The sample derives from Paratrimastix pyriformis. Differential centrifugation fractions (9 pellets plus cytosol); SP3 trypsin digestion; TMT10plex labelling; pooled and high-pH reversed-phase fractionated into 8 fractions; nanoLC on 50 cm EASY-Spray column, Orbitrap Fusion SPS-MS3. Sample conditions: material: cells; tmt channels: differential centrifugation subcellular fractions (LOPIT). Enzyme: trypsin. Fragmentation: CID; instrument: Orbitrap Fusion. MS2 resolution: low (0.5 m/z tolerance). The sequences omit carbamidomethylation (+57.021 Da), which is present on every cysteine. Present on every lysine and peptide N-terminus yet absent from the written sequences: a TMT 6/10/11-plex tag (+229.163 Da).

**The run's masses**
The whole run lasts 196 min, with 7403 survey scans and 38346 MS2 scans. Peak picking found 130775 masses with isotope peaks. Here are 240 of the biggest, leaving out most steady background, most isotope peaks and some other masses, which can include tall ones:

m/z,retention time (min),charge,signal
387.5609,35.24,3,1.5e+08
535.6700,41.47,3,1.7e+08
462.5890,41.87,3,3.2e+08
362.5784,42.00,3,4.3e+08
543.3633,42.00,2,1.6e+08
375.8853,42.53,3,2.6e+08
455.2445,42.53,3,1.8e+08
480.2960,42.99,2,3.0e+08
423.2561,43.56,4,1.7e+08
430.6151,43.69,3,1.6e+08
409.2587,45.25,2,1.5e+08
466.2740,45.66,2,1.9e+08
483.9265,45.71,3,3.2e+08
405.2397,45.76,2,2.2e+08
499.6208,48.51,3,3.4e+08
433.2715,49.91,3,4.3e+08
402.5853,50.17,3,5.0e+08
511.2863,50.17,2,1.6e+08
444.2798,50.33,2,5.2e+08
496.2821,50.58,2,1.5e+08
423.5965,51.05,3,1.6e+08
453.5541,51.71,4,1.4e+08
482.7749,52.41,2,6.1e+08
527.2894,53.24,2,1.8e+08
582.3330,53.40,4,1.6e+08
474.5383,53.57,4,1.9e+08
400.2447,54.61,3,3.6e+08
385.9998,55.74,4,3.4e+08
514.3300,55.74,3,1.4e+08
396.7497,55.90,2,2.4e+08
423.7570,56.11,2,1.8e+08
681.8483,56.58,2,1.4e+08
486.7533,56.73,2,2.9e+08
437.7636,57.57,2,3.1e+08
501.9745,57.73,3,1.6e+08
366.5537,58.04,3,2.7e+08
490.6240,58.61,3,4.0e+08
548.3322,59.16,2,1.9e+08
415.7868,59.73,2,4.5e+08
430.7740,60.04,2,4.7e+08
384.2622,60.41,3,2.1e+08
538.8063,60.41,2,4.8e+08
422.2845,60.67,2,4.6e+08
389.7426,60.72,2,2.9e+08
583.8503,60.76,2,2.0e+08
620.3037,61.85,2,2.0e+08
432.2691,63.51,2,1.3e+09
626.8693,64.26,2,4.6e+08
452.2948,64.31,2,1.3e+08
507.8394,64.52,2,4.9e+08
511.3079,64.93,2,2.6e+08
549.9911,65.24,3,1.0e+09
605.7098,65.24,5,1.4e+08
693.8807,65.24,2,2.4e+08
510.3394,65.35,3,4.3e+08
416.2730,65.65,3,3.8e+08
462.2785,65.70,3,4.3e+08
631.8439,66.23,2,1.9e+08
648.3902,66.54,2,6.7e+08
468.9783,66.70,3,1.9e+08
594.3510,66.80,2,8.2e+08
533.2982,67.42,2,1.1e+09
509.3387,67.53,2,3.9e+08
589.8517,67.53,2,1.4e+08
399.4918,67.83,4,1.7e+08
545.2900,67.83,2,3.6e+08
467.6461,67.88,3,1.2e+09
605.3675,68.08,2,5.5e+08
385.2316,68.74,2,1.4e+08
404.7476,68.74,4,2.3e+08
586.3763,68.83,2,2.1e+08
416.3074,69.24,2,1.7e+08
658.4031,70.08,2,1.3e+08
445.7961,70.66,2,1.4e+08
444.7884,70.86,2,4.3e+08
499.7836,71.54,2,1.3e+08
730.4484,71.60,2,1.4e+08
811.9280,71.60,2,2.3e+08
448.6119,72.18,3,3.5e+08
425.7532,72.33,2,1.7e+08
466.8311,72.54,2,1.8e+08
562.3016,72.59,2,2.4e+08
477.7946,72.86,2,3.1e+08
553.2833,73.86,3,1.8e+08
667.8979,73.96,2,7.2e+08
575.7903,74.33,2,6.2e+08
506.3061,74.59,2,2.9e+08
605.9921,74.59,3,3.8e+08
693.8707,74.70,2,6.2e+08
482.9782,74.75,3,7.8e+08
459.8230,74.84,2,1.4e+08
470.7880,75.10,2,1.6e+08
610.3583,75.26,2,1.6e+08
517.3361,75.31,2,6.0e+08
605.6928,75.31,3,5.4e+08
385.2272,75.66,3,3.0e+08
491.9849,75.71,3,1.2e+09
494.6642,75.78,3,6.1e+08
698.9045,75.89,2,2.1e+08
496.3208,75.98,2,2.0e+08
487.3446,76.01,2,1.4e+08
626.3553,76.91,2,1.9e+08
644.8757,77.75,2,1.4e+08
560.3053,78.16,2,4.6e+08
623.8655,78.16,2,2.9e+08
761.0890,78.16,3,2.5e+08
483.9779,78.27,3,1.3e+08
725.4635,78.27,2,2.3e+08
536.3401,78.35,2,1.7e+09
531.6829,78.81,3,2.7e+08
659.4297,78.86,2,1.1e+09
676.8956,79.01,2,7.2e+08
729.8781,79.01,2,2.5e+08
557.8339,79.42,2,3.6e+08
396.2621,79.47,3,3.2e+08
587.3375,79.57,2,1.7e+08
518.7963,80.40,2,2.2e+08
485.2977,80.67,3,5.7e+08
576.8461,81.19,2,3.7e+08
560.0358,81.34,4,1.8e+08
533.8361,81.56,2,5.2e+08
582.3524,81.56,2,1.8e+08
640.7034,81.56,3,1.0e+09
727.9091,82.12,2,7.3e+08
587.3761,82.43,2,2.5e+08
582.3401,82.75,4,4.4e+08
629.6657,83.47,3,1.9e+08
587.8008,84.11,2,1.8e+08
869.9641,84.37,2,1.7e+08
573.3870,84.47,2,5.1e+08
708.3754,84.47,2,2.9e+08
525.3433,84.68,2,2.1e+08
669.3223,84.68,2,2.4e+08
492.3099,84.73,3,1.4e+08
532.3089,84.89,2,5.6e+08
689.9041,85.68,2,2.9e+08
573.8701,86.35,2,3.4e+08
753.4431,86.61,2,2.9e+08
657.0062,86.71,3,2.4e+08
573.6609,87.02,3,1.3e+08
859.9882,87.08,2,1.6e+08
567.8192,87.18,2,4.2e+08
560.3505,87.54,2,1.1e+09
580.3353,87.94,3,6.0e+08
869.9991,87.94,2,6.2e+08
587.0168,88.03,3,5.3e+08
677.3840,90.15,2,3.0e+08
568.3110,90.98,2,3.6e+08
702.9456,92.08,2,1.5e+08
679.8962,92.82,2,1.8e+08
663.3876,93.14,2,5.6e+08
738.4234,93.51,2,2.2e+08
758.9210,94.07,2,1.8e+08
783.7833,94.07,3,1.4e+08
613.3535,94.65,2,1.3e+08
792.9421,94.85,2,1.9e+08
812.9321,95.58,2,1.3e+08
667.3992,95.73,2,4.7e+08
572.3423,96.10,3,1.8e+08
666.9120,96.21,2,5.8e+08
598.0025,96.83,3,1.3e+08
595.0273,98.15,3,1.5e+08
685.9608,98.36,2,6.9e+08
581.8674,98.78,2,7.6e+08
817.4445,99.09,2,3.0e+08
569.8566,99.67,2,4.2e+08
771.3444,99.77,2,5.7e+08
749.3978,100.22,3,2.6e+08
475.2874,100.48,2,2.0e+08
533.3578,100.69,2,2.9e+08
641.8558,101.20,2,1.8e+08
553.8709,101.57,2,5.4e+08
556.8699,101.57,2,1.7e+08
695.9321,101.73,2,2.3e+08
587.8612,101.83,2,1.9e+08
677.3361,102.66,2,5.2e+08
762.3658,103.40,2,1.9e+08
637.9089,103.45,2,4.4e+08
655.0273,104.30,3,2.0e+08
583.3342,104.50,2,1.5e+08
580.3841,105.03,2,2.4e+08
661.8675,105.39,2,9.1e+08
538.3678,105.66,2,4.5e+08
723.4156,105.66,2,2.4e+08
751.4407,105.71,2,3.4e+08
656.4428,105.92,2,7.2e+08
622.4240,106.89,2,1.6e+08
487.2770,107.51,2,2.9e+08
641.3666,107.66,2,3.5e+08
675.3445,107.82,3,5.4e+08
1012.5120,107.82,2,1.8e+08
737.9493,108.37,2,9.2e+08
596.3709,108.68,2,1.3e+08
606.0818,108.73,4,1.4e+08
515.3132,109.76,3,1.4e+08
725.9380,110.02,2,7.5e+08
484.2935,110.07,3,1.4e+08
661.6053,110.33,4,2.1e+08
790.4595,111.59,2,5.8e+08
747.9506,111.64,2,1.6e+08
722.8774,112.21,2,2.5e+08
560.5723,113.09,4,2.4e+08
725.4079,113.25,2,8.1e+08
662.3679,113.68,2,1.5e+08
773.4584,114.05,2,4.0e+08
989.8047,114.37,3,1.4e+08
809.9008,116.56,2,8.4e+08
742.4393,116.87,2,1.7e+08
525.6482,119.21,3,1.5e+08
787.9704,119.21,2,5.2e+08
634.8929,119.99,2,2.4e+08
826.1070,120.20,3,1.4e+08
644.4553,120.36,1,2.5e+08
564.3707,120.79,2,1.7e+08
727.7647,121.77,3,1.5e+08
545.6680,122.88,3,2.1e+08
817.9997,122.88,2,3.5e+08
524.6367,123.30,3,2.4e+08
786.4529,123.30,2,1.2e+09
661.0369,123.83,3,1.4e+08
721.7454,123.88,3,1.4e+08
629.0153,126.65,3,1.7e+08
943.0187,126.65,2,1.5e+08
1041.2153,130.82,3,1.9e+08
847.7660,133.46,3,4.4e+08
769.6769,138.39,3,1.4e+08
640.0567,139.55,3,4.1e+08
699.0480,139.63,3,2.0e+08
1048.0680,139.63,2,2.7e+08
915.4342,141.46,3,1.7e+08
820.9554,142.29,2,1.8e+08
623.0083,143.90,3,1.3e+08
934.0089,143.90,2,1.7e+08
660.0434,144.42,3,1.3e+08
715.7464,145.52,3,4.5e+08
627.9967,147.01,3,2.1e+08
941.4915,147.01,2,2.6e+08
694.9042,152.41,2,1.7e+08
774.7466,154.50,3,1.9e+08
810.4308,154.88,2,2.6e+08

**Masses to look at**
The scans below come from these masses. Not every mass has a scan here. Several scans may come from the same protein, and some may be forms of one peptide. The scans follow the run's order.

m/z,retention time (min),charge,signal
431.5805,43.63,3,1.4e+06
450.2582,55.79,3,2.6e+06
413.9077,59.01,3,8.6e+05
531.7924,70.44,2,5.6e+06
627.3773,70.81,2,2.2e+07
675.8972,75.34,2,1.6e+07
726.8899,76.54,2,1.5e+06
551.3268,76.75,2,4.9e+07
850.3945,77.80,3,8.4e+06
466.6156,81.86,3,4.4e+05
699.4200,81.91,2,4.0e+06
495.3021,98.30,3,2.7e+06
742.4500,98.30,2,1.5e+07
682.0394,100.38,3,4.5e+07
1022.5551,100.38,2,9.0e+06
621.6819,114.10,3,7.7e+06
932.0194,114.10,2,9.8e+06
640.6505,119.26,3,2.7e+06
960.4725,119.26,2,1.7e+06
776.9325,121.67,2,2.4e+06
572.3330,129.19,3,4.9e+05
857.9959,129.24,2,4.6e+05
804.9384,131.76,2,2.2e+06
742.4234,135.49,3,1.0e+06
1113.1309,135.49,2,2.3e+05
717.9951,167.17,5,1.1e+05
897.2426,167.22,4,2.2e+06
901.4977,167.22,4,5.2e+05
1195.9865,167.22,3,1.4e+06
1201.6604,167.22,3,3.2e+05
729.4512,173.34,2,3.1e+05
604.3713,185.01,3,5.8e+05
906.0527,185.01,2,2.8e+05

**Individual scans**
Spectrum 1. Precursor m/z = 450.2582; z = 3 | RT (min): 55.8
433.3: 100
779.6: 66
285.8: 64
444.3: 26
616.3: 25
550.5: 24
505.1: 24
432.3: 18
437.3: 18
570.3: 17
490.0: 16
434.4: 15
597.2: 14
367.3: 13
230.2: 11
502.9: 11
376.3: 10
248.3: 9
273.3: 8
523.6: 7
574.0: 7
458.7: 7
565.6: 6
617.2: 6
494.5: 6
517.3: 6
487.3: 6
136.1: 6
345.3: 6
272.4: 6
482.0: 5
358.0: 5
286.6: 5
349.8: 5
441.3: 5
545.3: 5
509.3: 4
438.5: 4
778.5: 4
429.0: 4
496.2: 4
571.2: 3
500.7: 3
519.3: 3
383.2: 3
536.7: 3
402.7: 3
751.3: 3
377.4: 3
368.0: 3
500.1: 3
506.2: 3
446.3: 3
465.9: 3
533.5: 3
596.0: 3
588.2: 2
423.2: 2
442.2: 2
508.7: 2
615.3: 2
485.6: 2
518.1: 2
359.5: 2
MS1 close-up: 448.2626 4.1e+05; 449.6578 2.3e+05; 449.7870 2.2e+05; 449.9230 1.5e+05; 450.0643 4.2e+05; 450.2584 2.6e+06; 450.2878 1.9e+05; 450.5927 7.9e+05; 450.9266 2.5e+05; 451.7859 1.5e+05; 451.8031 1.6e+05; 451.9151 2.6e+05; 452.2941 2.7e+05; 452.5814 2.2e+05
Suggested sequence: DLSAYHGK 0.99
Protein: 26S proteasome non-ATPase regulatory subunit 2 (PAPYR_8540, A0ABQ8UAF9)
Peak labels: 433.3 = y2, 779.6 = b5, 285.8 = y3(2+), 444.3 = p-H2O(3+), 616.3 = b4, 437.3 = y6-H2O(2+), 570.3 = y3, 434.4 = y2 isotope, 367.3 = y4(2+), 502.9 = y7(2+), 376.3 = y1, 617.2 = b4 isotope, 136.1 = Y immonium, 345.3 = b1, 545.3 = b3, 571.2 = y3 isotope, 377.4 = y1 isotope

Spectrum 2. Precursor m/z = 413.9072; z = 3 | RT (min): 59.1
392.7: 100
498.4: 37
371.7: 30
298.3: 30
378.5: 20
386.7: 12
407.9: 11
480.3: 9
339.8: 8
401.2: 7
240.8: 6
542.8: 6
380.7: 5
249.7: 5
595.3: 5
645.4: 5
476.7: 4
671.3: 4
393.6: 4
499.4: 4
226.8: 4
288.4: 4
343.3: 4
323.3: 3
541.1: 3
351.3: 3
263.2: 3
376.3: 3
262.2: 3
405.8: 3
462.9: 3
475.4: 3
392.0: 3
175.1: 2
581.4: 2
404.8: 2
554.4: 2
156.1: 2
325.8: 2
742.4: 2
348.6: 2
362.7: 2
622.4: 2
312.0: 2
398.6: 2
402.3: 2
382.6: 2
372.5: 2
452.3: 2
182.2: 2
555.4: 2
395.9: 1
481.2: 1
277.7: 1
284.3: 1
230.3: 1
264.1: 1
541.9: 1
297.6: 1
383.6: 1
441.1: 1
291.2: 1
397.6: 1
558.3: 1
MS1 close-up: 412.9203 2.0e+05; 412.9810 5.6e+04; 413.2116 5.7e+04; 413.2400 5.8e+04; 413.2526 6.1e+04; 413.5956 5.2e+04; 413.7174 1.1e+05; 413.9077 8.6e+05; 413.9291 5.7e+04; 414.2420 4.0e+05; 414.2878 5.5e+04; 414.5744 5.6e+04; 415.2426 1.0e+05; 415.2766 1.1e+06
Suggested sequence: LHDM[Oxidation]PLIR 0.99
Protein: 26S proteasome non-ATPase regulatory subunit 2 (PAPYR_8540, A0ABQ8UAF9)
Peak labels: 498.4 = y4, 371.7 = b4(2+), 298.3 = b3(2+), 407.9 = p-H2O(3+), 480.3 = b2, 380.7 = y6(2+), 249.7 = y4(2+), 595.3 = b3, 645.4 = y5, 499.4 = y4 isotope, 343.3 = b1, 323.3 = y5(2+), 175.1 = y1, 742.4 = b4, 481.2 = b2 isotope

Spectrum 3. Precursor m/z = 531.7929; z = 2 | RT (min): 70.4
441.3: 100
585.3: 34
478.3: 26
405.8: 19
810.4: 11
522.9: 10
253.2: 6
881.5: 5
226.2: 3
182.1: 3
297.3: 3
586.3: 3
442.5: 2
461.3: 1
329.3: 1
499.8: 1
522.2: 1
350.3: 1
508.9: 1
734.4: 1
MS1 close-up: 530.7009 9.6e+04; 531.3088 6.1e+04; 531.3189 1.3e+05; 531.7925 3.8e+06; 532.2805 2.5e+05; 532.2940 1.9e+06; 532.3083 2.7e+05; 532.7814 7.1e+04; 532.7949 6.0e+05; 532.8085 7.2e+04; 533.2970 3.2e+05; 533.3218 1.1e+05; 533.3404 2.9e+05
Suggested sequence: VAGQPQAY 0.99
Protein: Uncharacterized protein (PAPYR_8355, A0ABQ8UFD2)
Peak labels: 585.3 = b4, 478.3 = y4, 810.4 = b6, 522.9 = p-H2O(2+), 253.2 = y2, 881.5 = b7, 182.1 = y1, 586.3 = b4 isotope, 329.3 = b1, 734.4 = y7

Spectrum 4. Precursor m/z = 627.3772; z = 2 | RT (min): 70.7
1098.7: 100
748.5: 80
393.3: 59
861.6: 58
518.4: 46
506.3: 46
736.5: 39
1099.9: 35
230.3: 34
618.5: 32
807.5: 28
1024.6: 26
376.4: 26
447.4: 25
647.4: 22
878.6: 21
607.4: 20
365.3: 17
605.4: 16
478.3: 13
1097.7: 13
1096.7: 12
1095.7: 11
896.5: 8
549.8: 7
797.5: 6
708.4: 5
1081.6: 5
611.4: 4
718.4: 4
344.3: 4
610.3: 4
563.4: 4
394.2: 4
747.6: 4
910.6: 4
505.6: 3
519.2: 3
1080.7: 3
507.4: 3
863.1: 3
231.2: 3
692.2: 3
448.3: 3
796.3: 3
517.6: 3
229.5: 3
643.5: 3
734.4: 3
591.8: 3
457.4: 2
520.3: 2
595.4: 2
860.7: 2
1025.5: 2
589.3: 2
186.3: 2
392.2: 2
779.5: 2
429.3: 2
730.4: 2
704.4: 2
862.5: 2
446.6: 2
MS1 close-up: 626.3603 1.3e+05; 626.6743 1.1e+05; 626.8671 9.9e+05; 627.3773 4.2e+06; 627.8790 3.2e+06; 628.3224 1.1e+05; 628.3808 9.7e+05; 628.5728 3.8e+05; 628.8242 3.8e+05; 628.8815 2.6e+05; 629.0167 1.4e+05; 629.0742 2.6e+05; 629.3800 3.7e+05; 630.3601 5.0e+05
Suggested sequence: YITEAAK 0.99
Protein: 26S proteasome non-ATPase regulatory subunit 2 (PAPYR_8540, A0ABQ8UAF9)
Peak labels: 748.5 = y5, 393.3 = b1, 861.6 = y6, 518.4 = y3, 506.3 = b2, 736.5 = b4, 618.5 = p-H2O(2+), 807.5 = b5, 376.4 = y1, 447.4 = y2, 647.4 = y4, 878.6 = b6, 607.4 = b3, 365.3 = a1, 478.3 = a2, 708.4 = a4, 718.4 = b4-H2O, 394.2 = b1 isotope, 519.2 = y3 isotope, 507.4 = b2 isotope, 448.3 = y2 isotope, 779.5 = a5, 429.3 = y2-H2O, 730.4 = y5-H2O, 862.5 = y6 isotope

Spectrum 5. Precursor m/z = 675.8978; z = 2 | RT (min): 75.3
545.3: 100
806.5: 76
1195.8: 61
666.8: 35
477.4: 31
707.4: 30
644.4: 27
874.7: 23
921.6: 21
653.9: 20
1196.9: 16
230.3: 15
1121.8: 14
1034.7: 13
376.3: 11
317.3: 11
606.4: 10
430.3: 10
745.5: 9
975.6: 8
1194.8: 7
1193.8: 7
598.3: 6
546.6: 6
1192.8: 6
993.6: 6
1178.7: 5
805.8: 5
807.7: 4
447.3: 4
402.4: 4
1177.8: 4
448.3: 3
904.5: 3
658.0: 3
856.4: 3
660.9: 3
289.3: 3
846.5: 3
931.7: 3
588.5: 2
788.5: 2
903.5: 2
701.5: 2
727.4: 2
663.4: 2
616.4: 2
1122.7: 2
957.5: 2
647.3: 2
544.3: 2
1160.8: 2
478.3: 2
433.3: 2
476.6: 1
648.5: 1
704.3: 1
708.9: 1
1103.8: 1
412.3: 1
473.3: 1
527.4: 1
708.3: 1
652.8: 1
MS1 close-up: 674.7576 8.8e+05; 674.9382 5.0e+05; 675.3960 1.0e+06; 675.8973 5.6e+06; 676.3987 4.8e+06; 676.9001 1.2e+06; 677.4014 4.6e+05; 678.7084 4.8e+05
Suggested sequence: SLDVTETK 0.99
Protein: 26S proteasome non-ATPase regulatory subunit 2 (PAPYR_8540, A0ABQ8UAF9)
Peak labels: 545.3 = b3, 806.5 = y5, 666.8 = p-H2O(2+), 477.4 = y2, 707.4 = y4, 644.4 = b4, 874.7 = b6, 921.6 = y6, 1034.7 = y7, 376.3 = y1, 317.3 = b1, 606.4 = y3, 430.3 = b2, 745.5 = b5, 975.6 = b7, 807.7 = y5 isotope, 402.4 = a2, 904.5 = y6-NH3, 856.4 = b6-H2O, 289.3 = a1, 846.5 = a6, 588.5 = y3-H2O, 788.5 = y5-H2O, 903.5 = y6-H2O, 727.4 = b5-H2O, 957.5 = b7-H2O, 478.3 = y2 isotope, 412.3 = b2-H2O, 708.3 = y4 isotope

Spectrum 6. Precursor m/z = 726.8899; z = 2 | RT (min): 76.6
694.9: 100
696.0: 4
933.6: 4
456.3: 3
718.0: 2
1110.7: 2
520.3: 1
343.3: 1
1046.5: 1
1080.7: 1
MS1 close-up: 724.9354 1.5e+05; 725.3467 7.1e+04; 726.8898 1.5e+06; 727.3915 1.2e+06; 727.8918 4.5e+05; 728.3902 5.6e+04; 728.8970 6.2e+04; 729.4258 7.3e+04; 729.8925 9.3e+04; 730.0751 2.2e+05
Suggested sequence: IIQYGEM[Oxidation]PTR 0.90
Protein: 26S proteasome non-ATPase regulatory subunit 2 (PAPYR_8540, A0ABQ8UAF9)
Peak labels: 933.6 = b6, 456.3 = b2, 718.0 = p-H2O(2+), 520.3 = y4, 343.3 = b1, 1080.7 = b7

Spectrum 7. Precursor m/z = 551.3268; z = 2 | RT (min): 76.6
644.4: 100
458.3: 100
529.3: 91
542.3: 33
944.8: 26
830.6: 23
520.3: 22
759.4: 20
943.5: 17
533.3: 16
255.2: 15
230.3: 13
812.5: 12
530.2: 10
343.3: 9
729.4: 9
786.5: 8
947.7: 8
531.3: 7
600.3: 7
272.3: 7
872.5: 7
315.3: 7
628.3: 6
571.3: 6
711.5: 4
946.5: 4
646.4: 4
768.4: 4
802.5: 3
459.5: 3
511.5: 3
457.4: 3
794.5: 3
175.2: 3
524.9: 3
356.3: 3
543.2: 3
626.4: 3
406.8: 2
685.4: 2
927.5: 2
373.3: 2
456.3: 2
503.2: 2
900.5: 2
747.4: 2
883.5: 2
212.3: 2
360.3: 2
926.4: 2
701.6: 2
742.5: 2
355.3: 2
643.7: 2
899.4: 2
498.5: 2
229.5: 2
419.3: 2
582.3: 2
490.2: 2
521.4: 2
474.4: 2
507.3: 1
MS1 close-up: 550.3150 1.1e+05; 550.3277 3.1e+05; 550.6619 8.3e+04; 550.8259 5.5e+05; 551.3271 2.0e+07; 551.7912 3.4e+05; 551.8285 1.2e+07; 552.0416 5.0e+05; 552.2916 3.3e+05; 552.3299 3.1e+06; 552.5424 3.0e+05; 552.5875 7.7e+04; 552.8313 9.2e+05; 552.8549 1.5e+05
Suggested sequence: IDLGTTPR 0.99
Protein: Uncharacterized protein (PAPYR_8355, A0ABQ8UFD2)
Peak labels: 644.4 = y6, 458.3 = b2, 542.3 = p-H2O(2+), 830.6 = b6, 759.4 = y7, 255.2 = y2-NH3, 812.5 = b6-H2O, 343.3 = b1, 729.4 = b5, 272.3 = y2, 315.3 = a1, 628.3 = b4, 571.3 = b3, 711.5 = b5-H2O, 802.5 = a6, 459.5 = b2 isotope, 175.2 = y1, 356.3 = y3-NH3, 626.4 = y6-H2O, 927.5 = b7, 373.3 = y3, 456.3 = y4-H2O

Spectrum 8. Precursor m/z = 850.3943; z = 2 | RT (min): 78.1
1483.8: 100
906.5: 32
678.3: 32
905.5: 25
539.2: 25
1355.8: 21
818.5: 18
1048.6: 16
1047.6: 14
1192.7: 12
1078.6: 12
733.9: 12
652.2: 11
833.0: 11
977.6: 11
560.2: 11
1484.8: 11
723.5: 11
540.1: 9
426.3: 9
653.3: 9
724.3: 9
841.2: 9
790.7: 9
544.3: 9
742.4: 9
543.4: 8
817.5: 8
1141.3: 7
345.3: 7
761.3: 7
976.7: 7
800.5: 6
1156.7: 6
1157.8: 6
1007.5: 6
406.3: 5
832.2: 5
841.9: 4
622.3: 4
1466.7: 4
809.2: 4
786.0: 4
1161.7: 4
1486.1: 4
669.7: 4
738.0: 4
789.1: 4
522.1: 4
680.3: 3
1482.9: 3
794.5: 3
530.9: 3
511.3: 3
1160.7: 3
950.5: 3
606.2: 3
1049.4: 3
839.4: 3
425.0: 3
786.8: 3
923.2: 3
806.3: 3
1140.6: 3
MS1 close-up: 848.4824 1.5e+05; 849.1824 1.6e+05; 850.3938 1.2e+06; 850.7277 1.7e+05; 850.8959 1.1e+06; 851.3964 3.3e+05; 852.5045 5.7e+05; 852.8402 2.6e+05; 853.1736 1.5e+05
Suggested sequence: SGGISCDTANYQPT 0.99
Protein: Uncharacterized protein (PAPYR_8355, A0ABQ8UFD2)
Peak labels: 1483.8 = b12, 906.5 = b7, 1355.8 = b11, 1192.7 = b10, 1078.6 = b9, 1484.8 = b12 isotope, 544.3 = b4, 345.3 = y3, 1156.7 = y10, 1007.5 = b8, 622.3 = y5, 1466.7 = b12-NH3, 794.5 = y7

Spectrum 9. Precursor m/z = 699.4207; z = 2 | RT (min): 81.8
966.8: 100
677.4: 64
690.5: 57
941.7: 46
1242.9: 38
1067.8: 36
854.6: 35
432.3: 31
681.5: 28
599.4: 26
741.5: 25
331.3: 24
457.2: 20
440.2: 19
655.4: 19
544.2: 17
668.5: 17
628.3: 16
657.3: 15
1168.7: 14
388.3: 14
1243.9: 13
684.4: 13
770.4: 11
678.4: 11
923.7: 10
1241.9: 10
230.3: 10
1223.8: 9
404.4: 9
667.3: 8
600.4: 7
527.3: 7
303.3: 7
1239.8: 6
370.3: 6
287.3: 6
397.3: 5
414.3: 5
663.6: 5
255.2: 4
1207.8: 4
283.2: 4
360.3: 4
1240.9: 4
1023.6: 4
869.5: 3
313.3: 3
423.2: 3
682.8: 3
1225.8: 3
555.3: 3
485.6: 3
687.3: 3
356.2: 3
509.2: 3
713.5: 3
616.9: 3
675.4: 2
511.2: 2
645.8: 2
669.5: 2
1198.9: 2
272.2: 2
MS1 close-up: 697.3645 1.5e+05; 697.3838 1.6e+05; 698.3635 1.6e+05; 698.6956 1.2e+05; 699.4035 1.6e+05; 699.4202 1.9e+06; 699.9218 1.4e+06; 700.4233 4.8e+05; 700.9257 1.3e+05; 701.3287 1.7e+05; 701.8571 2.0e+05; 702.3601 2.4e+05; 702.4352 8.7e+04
Suggested sequence: TTPVLLSPGQR 0.99
Protein: 26S proteasome non-ATPase regulatory subunit 2 (PAPYR_8540, A0ABQ8UAF9)
Peak labels: 966.8 = y9, 690.5 = p-H2O(2+), 941.7 = b7, 1067.8 = y10, 854.6 = b6, 432.3 = b2, 741.5 = b5, 331.3 = b1, 457.2 = y4, 440.2 = y4-NH3, 544.2 = y5, 628.3 = b4, 657.3 = y6, 770.4 = y7, 923.7 = b7-H2O, 1223.8 = b10, 404.4 = a2, 527.3 = y5-NH3, 414.3 = b2-H2O, 360.3 = y3, 869.5 = y8, 713.5 = a5, 511.2 = b3-H2O

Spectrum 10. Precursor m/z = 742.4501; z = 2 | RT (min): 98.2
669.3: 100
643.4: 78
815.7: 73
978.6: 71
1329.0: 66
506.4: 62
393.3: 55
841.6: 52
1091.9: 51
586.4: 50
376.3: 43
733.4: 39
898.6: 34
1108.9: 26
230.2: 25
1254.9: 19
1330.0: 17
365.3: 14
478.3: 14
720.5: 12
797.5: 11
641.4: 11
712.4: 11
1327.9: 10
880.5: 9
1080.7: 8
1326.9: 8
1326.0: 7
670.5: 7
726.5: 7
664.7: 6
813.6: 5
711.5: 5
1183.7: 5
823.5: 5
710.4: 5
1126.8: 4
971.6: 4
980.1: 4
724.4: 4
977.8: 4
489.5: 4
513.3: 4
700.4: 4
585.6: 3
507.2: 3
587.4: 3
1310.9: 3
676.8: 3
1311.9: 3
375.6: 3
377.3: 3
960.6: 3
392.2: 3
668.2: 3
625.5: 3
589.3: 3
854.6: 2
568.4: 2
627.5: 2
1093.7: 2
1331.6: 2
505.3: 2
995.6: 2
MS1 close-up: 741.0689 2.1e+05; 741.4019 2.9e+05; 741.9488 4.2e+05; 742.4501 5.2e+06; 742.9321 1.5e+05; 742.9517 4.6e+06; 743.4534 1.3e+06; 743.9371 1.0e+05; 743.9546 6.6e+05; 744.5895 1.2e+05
Suggested sequence: YLYATGPIK 0.99
Protein: 26S proteasome non-ATPase regulatory subunit 2 (PAPYR_8540, A0ABQ8UAF9)
Peak labels: 669.3 = b3, 643.4 = y4, 815.7 = y6, 978.6 = y7, 506.4 = b2, 393.3 = b1, 841.6 = b5, 1091.9 = y8, 586.4 = y3, 376.3 = y1, 733.4 = p-H2O(2+), 898.6 = b6, 1108.9 = b8, 365.3 = a1, 478.3 = a2, 797.5 = y6-H2O, 641.4 = a3, 712.4 = a4, 880.5 = b6-H2O, 1080.7 = a8, 670.5 = b3 isotope, 726.5 = y5-H2O, 813.6 = a5, 823.5 = b5-H2O, 489.5 = y2, 507.2 = b2 isotope, 587.4 = y3 isotope, 377.3 = y1 isotope, 960.6 = y7-H2O, 625.5 = y4-H2O, 568.4 = y3-H2O, 995.6 = b7

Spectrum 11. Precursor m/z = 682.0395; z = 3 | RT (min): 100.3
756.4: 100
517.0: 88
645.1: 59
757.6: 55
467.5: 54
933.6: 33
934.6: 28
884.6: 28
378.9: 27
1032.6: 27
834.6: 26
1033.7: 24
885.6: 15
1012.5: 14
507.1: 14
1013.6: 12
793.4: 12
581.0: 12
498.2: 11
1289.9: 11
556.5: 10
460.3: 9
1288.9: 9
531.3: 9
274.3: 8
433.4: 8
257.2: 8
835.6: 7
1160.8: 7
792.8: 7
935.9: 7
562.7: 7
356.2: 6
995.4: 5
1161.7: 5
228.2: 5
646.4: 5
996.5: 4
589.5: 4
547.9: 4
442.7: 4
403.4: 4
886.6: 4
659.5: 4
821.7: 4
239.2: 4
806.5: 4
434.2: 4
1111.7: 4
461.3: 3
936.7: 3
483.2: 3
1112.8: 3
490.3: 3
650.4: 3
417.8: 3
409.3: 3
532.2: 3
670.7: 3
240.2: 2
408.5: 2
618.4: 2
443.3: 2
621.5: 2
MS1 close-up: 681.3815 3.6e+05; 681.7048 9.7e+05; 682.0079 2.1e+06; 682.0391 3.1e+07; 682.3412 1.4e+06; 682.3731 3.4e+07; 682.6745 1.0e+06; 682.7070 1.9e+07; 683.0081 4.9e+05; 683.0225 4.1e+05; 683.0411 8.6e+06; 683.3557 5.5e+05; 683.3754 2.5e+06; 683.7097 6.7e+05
Suggested sequence: LFAGSEVVQQPQAGEVR 0.99
Protein: a variant or close relative of Uncharacterized protein (PAPYR_8355, A0ABQ8UFD2)
Peak labels: 756.4 = y7, 517.0 = b8(2+), 645.1 = b10(2+), 467.5 = b7(2+), 933.6 = b7, 884.6 = y8, 378.9 = y7(2+), 1032.6 = b8, 834.6 = b6, 885.6 = y8 isotope, 1012.5 = y9, 507.1 = y9(2+), 793.4 = b13(2+), 581.0 = b9(2+), 556.5 = y10(2+), 460.3 = y4, 1288.9 = b10, 531.3 = y5, 274.3 = y2, 835.6 = b6 isotope, 1160.8 = b9, 1161.7 = b9 isotope, 403.4 = y3, 659.5 = y6, 806.5 = a6, 1111.7 = y10, 461.3 = y4 isotope, 1112.8 = y10 isotope, 490.3 = b2, 532.2 = y5 isotope, 618.4 = b4

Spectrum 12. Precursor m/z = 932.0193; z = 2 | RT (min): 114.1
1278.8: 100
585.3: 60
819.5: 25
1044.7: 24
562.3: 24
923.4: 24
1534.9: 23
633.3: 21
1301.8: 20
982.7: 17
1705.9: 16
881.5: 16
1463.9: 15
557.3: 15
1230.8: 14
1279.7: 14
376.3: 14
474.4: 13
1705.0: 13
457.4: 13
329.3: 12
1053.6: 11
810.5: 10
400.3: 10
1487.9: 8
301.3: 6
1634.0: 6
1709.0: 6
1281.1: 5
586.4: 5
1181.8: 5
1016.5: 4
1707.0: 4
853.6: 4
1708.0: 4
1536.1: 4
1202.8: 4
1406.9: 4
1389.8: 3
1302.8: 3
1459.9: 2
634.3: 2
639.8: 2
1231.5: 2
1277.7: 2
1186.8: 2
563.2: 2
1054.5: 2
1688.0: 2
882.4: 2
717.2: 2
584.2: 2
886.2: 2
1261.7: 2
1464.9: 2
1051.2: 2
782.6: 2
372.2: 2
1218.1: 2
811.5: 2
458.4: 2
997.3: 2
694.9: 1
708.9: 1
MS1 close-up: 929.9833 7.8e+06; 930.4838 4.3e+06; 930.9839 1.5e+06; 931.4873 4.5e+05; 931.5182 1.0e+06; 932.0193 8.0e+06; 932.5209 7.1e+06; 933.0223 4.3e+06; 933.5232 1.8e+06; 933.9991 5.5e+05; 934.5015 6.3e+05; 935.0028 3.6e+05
Relative to scan 3, this peptide measures about 800.45 Da heavier. Shared peaks include scan 3's b1, b4, b6 and b7. Shifted by that mass: scan 3's y1 to 982.7 (y5 here), y2 to 1053.6 (y6 here), y4 to 1278.8 (y8 here), y7 to 1534.9 (y11 here).
Suggested sequence: VAGQPQAYWAWK 0.99
Protein: Uncharacterized protein (PAPYR_8355, A0ABQ8UFD2)
Peak labels: 1278.8 = y8, 585.3 = b4, 819.5 = y4, 1044.7 = b8, 562.3 = y2, 923.4 = p-H2O(2+), 1534.9 = y11, 633.3 = y3, 1301.8 = b10, 982.7 = y5, 881.5 = b7, 1463.9 = y10, 557.3 = a4, 1230.8 = b9, 1279.7 = y8 isotope, 376.3 = y1, 457.4 = b3, 329.3 = b1, 1053.6 = y6, 810.5 = b6, 400.3 = b2, 1487.9 = b11, 301.3 = a1, 586.4 = b4 isotope, 1181.8 = y7, 1016.5 = a8, 853.6 = a7, 1536.1 = y11 isotope, 1202.8 = a9, 1406.9 = y9, 1389.8 = y9-NH3, 1302.8 = b10 isotope, 1459.9 = a11, 634.3 = y3 isotope, 639.8 = y8(2+), 563.2 = y2 isotope, 1054.5 = y6 isotope, 882.4 = b7 isotope, 1464.9 = y10 isotope, 811.5 = b6 isotope, 458.4 = b3 isotope

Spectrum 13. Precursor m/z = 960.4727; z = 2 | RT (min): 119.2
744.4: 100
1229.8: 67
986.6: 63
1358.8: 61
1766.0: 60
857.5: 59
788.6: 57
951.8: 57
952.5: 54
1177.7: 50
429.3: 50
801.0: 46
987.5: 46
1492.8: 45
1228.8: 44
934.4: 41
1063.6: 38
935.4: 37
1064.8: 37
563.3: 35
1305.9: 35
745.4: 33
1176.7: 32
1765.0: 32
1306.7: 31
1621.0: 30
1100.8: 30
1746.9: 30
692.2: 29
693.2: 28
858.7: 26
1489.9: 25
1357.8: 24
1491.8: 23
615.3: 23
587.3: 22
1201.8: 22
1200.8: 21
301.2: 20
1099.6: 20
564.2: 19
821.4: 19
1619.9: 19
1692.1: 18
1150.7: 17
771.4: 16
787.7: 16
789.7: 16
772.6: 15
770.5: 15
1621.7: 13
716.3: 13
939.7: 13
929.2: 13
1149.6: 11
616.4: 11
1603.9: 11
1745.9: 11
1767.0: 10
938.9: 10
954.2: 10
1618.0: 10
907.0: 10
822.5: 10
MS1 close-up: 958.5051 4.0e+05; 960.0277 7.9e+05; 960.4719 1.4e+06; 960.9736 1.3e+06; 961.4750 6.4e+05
Suggested sequence: AQWEIELEEMQER 0.99
Protein: 26S proteasome non-ATPase regulatory subunit 2 (PAPYR_8540, A0ABQ8UAF9)
Peak labels: 744.4 = b4, 986.6 = b6, 857.5 = b5, 951.8 = p-H2O(2+), 429.3 = b2, 987.5 = b6 isotope, 1228.8 = b8, 934.4 = y7, 1063.6 = y8, 563.3 = y4, 1305.9 = y10, 745.4 = b4 isotope, 1176.7 = y9, 1306.7 = y10 isotope, 692.2 = y5, 858.7 = b5 isotope, 1357.8 = b9, 1491.8 = y11, 615.3 = b3, 587.3 = a3, 301.2 = b1, 1099.6 = b7, 821.4 = y6, 1619.9 = y12, 716.3 = a4, 616.4 = b3 isotope, 1745.9 = b12, 822.5 = y6 isotope

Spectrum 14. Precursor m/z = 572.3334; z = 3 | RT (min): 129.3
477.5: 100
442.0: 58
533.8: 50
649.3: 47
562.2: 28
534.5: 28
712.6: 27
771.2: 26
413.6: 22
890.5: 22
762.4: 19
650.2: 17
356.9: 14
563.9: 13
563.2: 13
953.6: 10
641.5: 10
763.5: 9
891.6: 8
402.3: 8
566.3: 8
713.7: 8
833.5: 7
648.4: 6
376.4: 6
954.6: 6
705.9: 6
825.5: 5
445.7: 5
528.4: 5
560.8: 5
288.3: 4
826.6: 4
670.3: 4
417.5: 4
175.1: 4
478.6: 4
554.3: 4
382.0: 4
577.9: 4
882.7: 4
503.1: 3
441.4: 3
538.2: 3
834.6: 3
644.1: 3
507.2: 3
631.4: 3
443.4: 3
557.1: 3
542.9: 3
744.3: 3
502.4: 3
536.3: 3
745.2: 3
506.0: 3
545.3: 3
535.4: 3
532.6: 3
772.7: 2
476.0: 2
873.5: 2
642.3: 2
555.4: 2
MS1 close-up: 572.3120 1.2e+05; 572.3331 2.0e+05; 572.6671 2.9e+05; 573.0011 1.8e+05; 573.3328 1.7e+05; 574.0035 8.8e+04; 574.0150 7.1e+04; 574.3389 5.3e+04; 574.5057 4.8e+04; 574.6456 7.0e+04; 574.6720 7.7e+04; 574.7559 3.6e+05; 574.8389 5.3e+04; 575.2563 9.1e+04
Suggested sequence: AGGLLALGALSCNIR 0.99
Protein: 26S proteasome non-ATPase regulatory subunit 2 (PAPYR_8540, A0ABQ8UAF9)
Peak labels: 477.5 = b9(2+), 442.0 = b8(2+), 533.8 = b10(2+), 649.3 = y5, 562.2 = y4, 712.6 = b6, 771.2 = b14(2+), 413.6 = b7(2+), 890.5 = y8, 762.4 = y6, 650.2 = y5 isotope, 356.9 = b6(2+), 563.2 = y4 isotope, 953.6 = b9, 641.5 = b5, 763.5 = y6 isotope, 891.6 = y8 isotope, 402.3 = y3, 566.3 = p-H2O(3+), 713.7 = b6 isotope, 833.5 = y7, 954.6 = b9 isotope, 825.5 = b7, 528.4 = b4, 288.3 = y2, 175.1 = y1, 882.7 = b8, 834.6 = y7 isotope, 631.4 = y5-H2O, 502.4 = y9(2+), 873.5 = y8-NH3, 642.3 = b5 isotope

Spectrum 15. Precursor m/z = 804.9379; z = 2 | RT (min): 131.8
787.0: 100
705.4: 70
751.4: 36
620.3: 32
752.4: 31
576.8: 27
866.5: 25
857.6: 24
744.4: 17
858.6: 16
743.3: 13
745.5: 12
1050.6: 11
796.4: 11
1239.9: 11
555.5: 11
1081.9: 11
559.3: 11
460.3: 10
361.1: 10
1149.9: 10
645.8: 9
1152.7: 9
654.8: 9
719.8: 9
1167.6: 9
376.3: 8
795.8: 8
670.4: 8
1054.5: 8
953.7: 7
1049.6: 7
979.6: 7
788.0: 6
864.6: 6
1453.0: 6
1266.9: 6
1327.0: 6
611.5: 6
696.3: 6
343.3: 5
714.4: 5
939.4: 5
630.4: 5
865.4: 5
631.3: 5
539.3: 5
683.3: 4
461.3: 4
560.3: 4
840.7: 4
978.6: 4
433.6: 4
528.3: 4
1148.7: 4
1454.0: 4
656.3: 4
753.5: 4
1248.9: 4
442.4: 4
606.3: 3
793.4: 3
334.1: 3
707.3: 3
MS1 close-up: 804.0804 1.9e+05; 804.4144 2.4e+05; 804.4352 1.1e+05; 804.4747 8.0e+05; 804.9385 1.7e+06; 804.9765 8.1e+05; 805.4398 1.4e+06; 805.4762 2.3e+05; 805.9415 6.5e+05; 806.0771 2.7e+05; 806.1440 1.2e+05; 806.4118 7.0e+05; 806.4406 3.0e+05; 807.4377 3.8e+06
Suggested sequence: IVIDPVSQASSTY 0.99
Protein: Uncharacterized protein (PAPYR_8355, A0ABQ8UFD2)
Peak labels: 866.5 = b6, 743.3 = y7, 1239.9 = b10, 555.5 = b3, 1081.9 = b8, 1152.7 = b9, 1167.6 = y11, 795.8 = p-H2O(2+), 670.4 = b4, 1054.5 = y10, 953.7 = b7, 1266.9 = y12, 1327.0 = b11, 343.3 = b1, 939.4 = y9, 528.3 = y5, 656.3 = y6, 442.4 = b2

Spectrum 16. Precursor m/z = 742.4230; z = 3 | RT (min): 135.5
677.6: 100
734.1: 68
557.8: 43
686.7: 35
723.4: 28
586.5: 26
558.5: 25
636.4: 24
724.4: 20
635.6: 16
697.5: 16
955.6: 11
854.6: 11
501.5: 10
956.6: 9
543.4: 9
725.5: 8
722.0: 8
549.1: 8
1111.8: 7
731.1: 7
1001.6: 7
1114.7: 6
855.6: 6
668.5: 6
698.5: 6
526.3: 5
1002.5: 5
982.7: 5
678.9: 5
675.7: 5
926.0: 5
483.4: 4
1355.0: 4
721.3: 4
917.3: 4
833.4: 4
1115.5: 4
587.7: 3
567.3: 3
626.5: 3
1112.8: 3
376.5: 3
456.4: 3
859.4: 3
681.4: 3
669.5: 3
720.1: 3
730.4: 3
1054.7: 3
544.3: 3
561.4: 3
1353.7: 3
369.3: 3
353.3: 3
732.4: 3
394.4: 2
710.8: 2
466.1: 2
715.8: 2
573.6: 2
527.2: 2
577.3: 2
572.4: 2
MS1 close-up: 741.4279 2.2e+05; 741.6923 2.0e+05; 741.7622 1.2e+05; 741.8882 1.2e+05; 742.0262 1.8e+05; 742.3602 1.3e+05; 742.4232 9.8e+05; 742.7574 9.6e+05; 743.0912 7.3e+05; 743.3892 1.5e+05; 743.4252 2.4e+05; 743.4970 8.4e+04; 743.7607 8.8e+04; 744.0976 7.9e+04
Suggested sequence: MSLNTGPAIGVTIPTPSALR 0.99
Protein: Uncharacterized protein (PAPYR_8355, A0ABQ8UFD2)
Peak labels: 677.6 = b12-H2O(2+), 734.1 = b13-H2O(2+), 557.8 = b9(2+), 686.7 = b12(2+), 723.4 = y7-H2O, 586.5 = b10(2+), 635.6 = b11(2+), 955.6 = y9, 854.6 = y8, 501.5 = b8(2+), 543.4 = y5, 1111.8 = y11, 1001.6 = b8, 1114.7 = b9, 855.6 = y8 isotope, 1002.5 = b8 isotope, 1115.5 = b9 isotope, 1112.8 = y11 isotope, 1054.7 = y10, 544.3 = y5 isotope, 561.4 = b3

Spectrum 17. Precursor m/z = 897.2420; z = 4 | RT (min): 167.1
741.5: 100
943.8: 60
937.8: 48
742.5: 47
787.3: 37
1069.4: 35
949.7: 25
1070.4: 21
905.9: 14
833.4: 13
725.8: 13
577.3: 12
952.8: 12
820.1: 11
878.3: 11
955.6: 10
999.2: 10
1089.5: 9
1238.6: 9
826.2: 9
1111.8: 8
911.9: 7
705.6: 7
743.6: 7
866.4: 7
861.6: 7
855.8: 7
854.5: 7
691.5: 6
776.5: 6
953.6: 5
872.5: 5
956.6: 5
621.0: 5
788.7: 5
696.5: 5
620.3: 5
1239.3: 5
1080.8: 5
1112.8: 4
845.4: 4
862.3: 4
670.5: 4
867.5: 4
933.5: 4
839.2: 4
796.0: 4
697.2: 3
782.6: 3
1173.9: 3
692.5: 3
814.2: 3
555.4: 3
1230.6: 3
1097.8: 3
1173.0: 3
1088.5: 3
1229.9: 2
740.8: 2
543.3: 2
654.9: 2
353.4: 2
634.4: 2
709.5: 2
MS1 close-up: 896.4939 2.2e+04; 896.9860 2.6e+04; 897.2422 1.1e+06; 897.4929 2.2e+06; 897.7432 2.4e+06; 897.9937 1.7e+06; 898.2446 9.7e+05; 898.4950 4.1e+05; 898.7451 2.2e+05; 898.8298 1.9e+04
Compared with scan 16, the neutral mass is about 1360.69 Da heavier. Shared peaks include scan 16's y5, y8, y9 and y11. Shifted by that mass, divided by the ion's charge: that scan's b9(2+) to 1238.6 (b22(2+) here).
Suggested sequence: IVIDPVSQASSTYMSLNTGPAIGVTIPTPSALR 0.90
Protein: Uncharacterized protein (PAPYR_8355, A0ABQ8UFD2)
Peak labels: 741.5 = y7, 742.5 = y7 isotope, 1069.4 = b18(2+), 833.4 = y17(2+), 725.8 = y15(2+), 952.8 = b16-H2O(2+), 955.6 = y9, 1238.6 = b22(2+), 1111.8 = y11, 866.4 = b6, 854.5 = y8, 956.6 = y9 isotope, 1112.8 = y11 isotope, 670.5 = b4, 867.5 = b6 isotope, 555.4 = b3, 543.3 = y5

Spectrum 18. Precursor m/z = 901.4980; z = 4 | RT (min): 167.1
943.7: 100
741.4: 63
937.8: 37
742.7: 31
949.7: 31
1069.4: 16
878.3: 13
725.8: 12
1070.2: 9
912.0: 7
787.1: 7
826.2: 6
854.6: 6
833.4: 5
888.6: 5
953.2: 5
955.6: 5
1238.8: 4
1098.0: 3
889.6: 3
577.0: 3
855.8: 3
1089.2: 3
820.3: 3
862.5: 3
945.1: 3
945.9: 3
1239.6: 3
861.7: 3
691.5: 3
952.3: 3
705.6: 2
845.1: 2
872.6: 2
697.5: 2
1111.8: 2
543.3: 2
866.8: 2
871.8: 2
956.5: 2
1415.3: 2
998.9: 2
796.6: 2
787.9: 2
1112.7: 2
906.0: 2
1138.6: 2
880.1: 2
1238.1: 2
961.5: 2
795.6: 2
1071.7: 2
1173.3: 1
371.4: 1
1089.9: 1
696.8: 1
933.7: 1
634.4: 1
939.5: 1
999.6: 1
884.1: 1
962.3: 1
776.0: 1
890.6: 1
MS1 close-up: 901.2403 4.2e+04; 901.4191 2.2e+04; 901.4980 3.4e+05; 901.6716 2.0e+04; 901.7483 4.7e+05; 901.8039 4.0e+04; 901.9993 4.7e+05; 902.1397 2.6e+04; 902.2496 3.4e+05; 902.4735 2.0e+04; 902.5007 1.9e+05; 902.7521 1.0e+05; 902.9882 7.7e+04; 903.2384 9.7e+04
Suggested sequence: IVIDPVSQASSTYM[Oxidation]SLNTGPAIGVTIPTPSALR via the M+1 peak 0.85
Protein: Uncharacterized protein (PAPYR_8355, A0ABQ8UFD2)
Peak labels: 741.4 = y7, 725.8 = y15(2+), 854.6 = y8, 955.6 = y9, 855.8 = y8 isotope, 1111.8 = y11, 543.3 = y5, 956.5 = y9 isotope, 1112.7 = y11 isotope

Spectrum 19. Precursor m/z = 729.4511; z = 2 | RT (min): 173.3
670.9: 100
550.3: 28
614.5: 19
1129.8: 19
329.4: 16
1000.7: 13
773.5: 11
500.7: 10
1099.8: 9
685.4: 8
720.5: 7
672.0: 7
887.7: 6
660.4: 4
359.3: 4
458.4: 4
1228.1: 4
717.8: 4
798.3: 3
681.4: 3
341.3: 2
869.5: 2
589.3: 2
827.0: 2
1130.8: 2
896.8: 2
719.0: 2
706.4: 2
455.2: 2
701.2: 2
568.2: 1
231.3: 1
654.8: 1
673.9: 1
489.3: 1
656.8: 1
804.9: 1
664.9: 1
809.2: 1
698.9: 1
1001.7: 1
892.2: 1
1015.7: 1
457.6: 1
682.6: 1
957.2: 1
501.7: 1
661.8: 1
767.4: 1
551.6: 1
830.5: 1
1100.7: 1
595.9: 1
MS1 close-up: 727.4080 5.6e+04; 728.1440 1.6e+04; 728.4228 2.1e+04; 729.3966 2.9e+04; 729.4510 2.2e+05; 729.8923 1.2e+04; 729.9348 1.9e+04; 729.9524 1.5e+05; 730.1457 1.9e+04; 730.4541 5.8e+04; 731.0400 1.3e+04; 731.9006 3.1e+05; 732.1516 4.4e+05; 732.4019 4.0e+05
Suggested sequence: VPYAIGGIVQLV 0.99
Protein: Uncharacterized protein (PAPYR_8355, A0ABQ8UFD2)
Peak labels: 1129.8 = y11, 329.4 = b1, 1000.7 = b8, 773.5 = b5, 1099.8 = b9, 685.4 = y7, 720.5 = p-H2O(2+), 887.7 = b7, 660.4 = b4, 359.3 = y3, 458.4 = y4, 341.3 = y3-H2O, 589.3 = b3, 1130.8 = y11 isotope, 1001.7 = b8 isotope, 1100.7 = b9 isotope

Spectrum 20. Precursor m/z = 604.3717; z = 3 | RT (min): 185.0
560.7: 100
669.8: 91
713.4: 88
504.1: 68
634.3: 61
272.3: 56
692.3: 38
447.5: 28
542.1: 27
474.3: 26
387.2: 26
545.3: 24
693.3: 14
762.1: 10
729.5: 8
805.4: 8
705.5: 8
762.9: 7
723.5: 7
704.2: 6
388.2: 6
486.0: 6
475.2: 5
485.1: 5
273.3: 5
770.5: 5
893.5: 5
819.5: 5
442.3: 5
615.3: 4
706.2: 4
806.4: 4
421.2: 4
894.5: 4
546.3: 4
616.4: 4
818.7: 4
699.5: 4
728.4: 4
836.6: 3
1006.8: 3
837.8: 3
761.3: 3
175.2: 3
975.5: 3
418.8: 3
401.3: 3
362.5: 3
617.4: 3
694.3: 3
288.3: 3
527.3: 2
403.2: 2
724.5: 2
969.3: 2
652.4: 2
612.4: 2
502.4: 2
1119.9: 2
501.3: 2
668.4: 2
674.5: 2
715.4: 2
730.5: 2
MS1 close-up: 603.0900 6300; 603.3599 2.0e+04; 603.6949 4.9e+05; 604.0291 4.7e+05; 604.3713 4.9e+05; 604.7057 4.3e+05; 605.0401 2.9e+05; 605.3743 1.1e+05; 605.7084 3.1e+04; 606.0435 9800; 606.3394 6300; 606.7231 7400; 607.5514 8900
Suggested sequence: LVPLAIGLLFASDPR 0.99
Protein: 26S proteasome non-ATPase regulatory subunit 2 (PAPYR_8540, A0ABQ8UAF9)
Peak labels: 560.7 = b9(2+), 669.8 = b11(2+), 713.4 = b12(2+), 504.1 = b8(2+), 634.3 = b10(2+), 272.3 = y2, 692.3 = y6, 447.5 = b7(2+), 474.3 = y4, 387.2 = y3, 545.3 = y5, 693.3 = y6 isotope, 805.4 = y7, 705.5 = b5-H2O, 723.5 = b5, 388.2 = y3 isotope, 475.2 = y4 isotope, 770.5 = b13(2+), 442.3 = b2, 806.4 = y7 isotope, 546.3 = y5 isotope, 818.7 = b6-H2O, 836.6 = b6, 1006.8 = b8, 175.2 = y1, 975.5 = y9, 527.3 = y5-H2O, 403.2 = y7(2+), 724.5 = b5 isotope, 652.4 = b4

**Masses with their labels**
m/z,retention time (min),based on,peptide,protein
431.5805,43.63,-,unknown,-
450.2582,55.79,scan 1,DLSAYHGK,26S proteasome non-ATPase regulatory subunit 2 (A0ABQ8UAF9)
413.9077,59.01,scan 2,LHDM[Oxidation]PLIR,26S proteasome non-ATPase regulatory subunit 2 (A0ABQ8UAF9)
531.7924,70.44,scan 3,VAGQPQAY,Uncharacterized protein (A0ABQ8UFD2)
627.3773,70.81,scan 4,YITEAAK,26S proteasome non-ATPase regulatory subunit 2 (A0ABQ8UAF9)
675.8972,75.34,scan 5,SLDVTETK,26S proteasome non-ATPase regulatory subunit 2 (A0ABQ8UAF9)
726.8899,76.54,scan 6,IIQYGEM[Oxidation]PTR,26S proteasome non-ATPase regulatory subunit 2 (A0ABQ8UAF9)
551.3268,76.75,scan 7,IDLGTTPR,Uncharacterized protein (A0ABQ8UFD2)
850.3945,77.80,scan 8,SGGISCDTANYQPT,Uncharacterized protein (A0ABQ8UFD2)
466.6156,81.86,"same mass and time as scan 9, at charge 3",TTPVLLSPGQR,26S proteasome non-ATPase regulatory subunit 2 (A0ABQ8UAF9)
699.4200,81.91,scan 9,TTPVLLSPGQR,26S proteasome non-ATPase regulatory subunit 2 (A0ABQ8UAF9)
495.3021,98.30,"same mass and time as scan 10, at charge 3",YLYATGPIK,26S proteasome non-ATPase regulatory subunit 2 (A0ABQ8UAF9)
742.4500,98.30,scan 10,YLYATGPIK,26S proteasome non-ATPase regulatory subunit 2 (A0ABQ8UAF9)
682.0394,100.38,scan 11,LFAGSEVVQQPQAGEVR,a variant or close relative of Uncharacterized protein (A0ABQ8UFD2)
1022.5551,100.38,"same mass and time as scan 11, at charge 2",LFAGSEVVQQPQAGEVR,a variant or close relative of Uncharacterized protein (A0ABQ8UFD2)
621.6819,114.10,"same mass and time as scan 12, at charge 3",VAGQPQAYWAWK,Uncharacterized protein (A0ABQ8UFD2)
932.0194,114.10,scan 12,VAGQPQAYWAWK,Uncharacterized protein (A0ABQ8UFD2)
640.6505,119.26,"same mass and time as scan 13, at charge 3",AQWEIELEEMQER,26S proteasome non-ATPase regulatory subunit 2 (A0ABQ8UAF9)
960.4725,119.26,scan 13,AQWEIELEEMQER,26S proteasome non-ATPase regulatory subunit 2 (A0ABQ8UAF9)
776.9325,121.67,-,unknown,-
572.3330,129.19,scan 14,AGGLLALGALSCNIR,26S proteasome non-ATPase regulatory subunit 2 (A0ABQ8UAF9)
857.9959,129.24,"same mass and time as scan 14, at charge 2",AGGLLALGALSCNIR,26S proteasome non-ATPase regulatory subunit 2 (A0ABQ8UAF9)
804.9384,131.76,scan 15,IVIDPVSQASSTY,Uncharacterized protein (A0ABQ8UFD2)
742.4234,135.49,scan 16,MSLNTGPAIGVTIPTPSALR,Uncharacterized protein (A0ABQ8UFD2)
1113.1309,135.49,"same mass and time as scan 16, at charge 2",MSLNTGPAIGVTIPTPSALR,Uncharacterized protein (A0ABQ8UFD2)
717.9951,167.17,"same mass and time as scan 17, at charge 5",IVIDPVSQASSTYMSLNTGPAIGVTIPTPSALR,Uncharacterized protein (A0ABQ8UFD2)
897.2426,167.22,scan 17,IVIDPVSQASSTYMSLNTGPAIGVTIPTPSALR,Uncharacterized protein (A0ABQ8UFD2)
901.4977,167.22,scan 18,IVIDPVSQASSTYM[Oxidation]SLNTGPAIGVTIPTPSALR via the M+1 peak,Uncharacterized protein (A0ABQ8UFD2)
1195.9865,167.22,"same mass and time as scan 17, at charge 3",IVIDPVSQASSTYMSLNTGPAIGVTIPTPSALR,Uncharacterized protein (A0ABQ8UFD2)
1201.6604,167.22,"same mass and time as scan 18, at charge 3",IVIDPVSQASSTYM[Oxidation]SLNTGPAIGVTIPTPSALR via the M+1 peak,Uncharacterized protein (A0ABQ8UFD2)
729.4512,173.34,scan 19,VPYAIGGIVQLV,Uncharacterized protein (A0ABQ8UFD2)
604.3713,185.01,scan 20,LVPLAIGLLFASDPR,26S proteasome non-ATPase regulatory subunit 2 (A0ABQ8UAF9)
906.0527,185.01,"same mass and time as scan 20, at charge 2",LVPLAIGLLFASDPR,26S proteasome non-ATPase regulatory subunit 2 (A0ABQ8UAF9)

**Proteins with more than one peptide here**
- Scans 1, 2, 4, 5, 6, 9, 10, 13, 14 and 20: 10 peptides of 26S proteasome non-ATPase regulatory subunit 2 (PAPYR_8540, A0ABQ8UAF9). These scans cover residues 29-35, 68-75, 126-133, 227-250, 440-449, 451-465, 509-516, 823-833 and 858-870 of its 916 residues.
- Scans 3, 7, 8, 11, 12, 15, 16, 17, 18 and 19: 9 peptides of Uncharacterized protein (PAPYR_8355, A0ABQ8UFD2) or of its close relatives.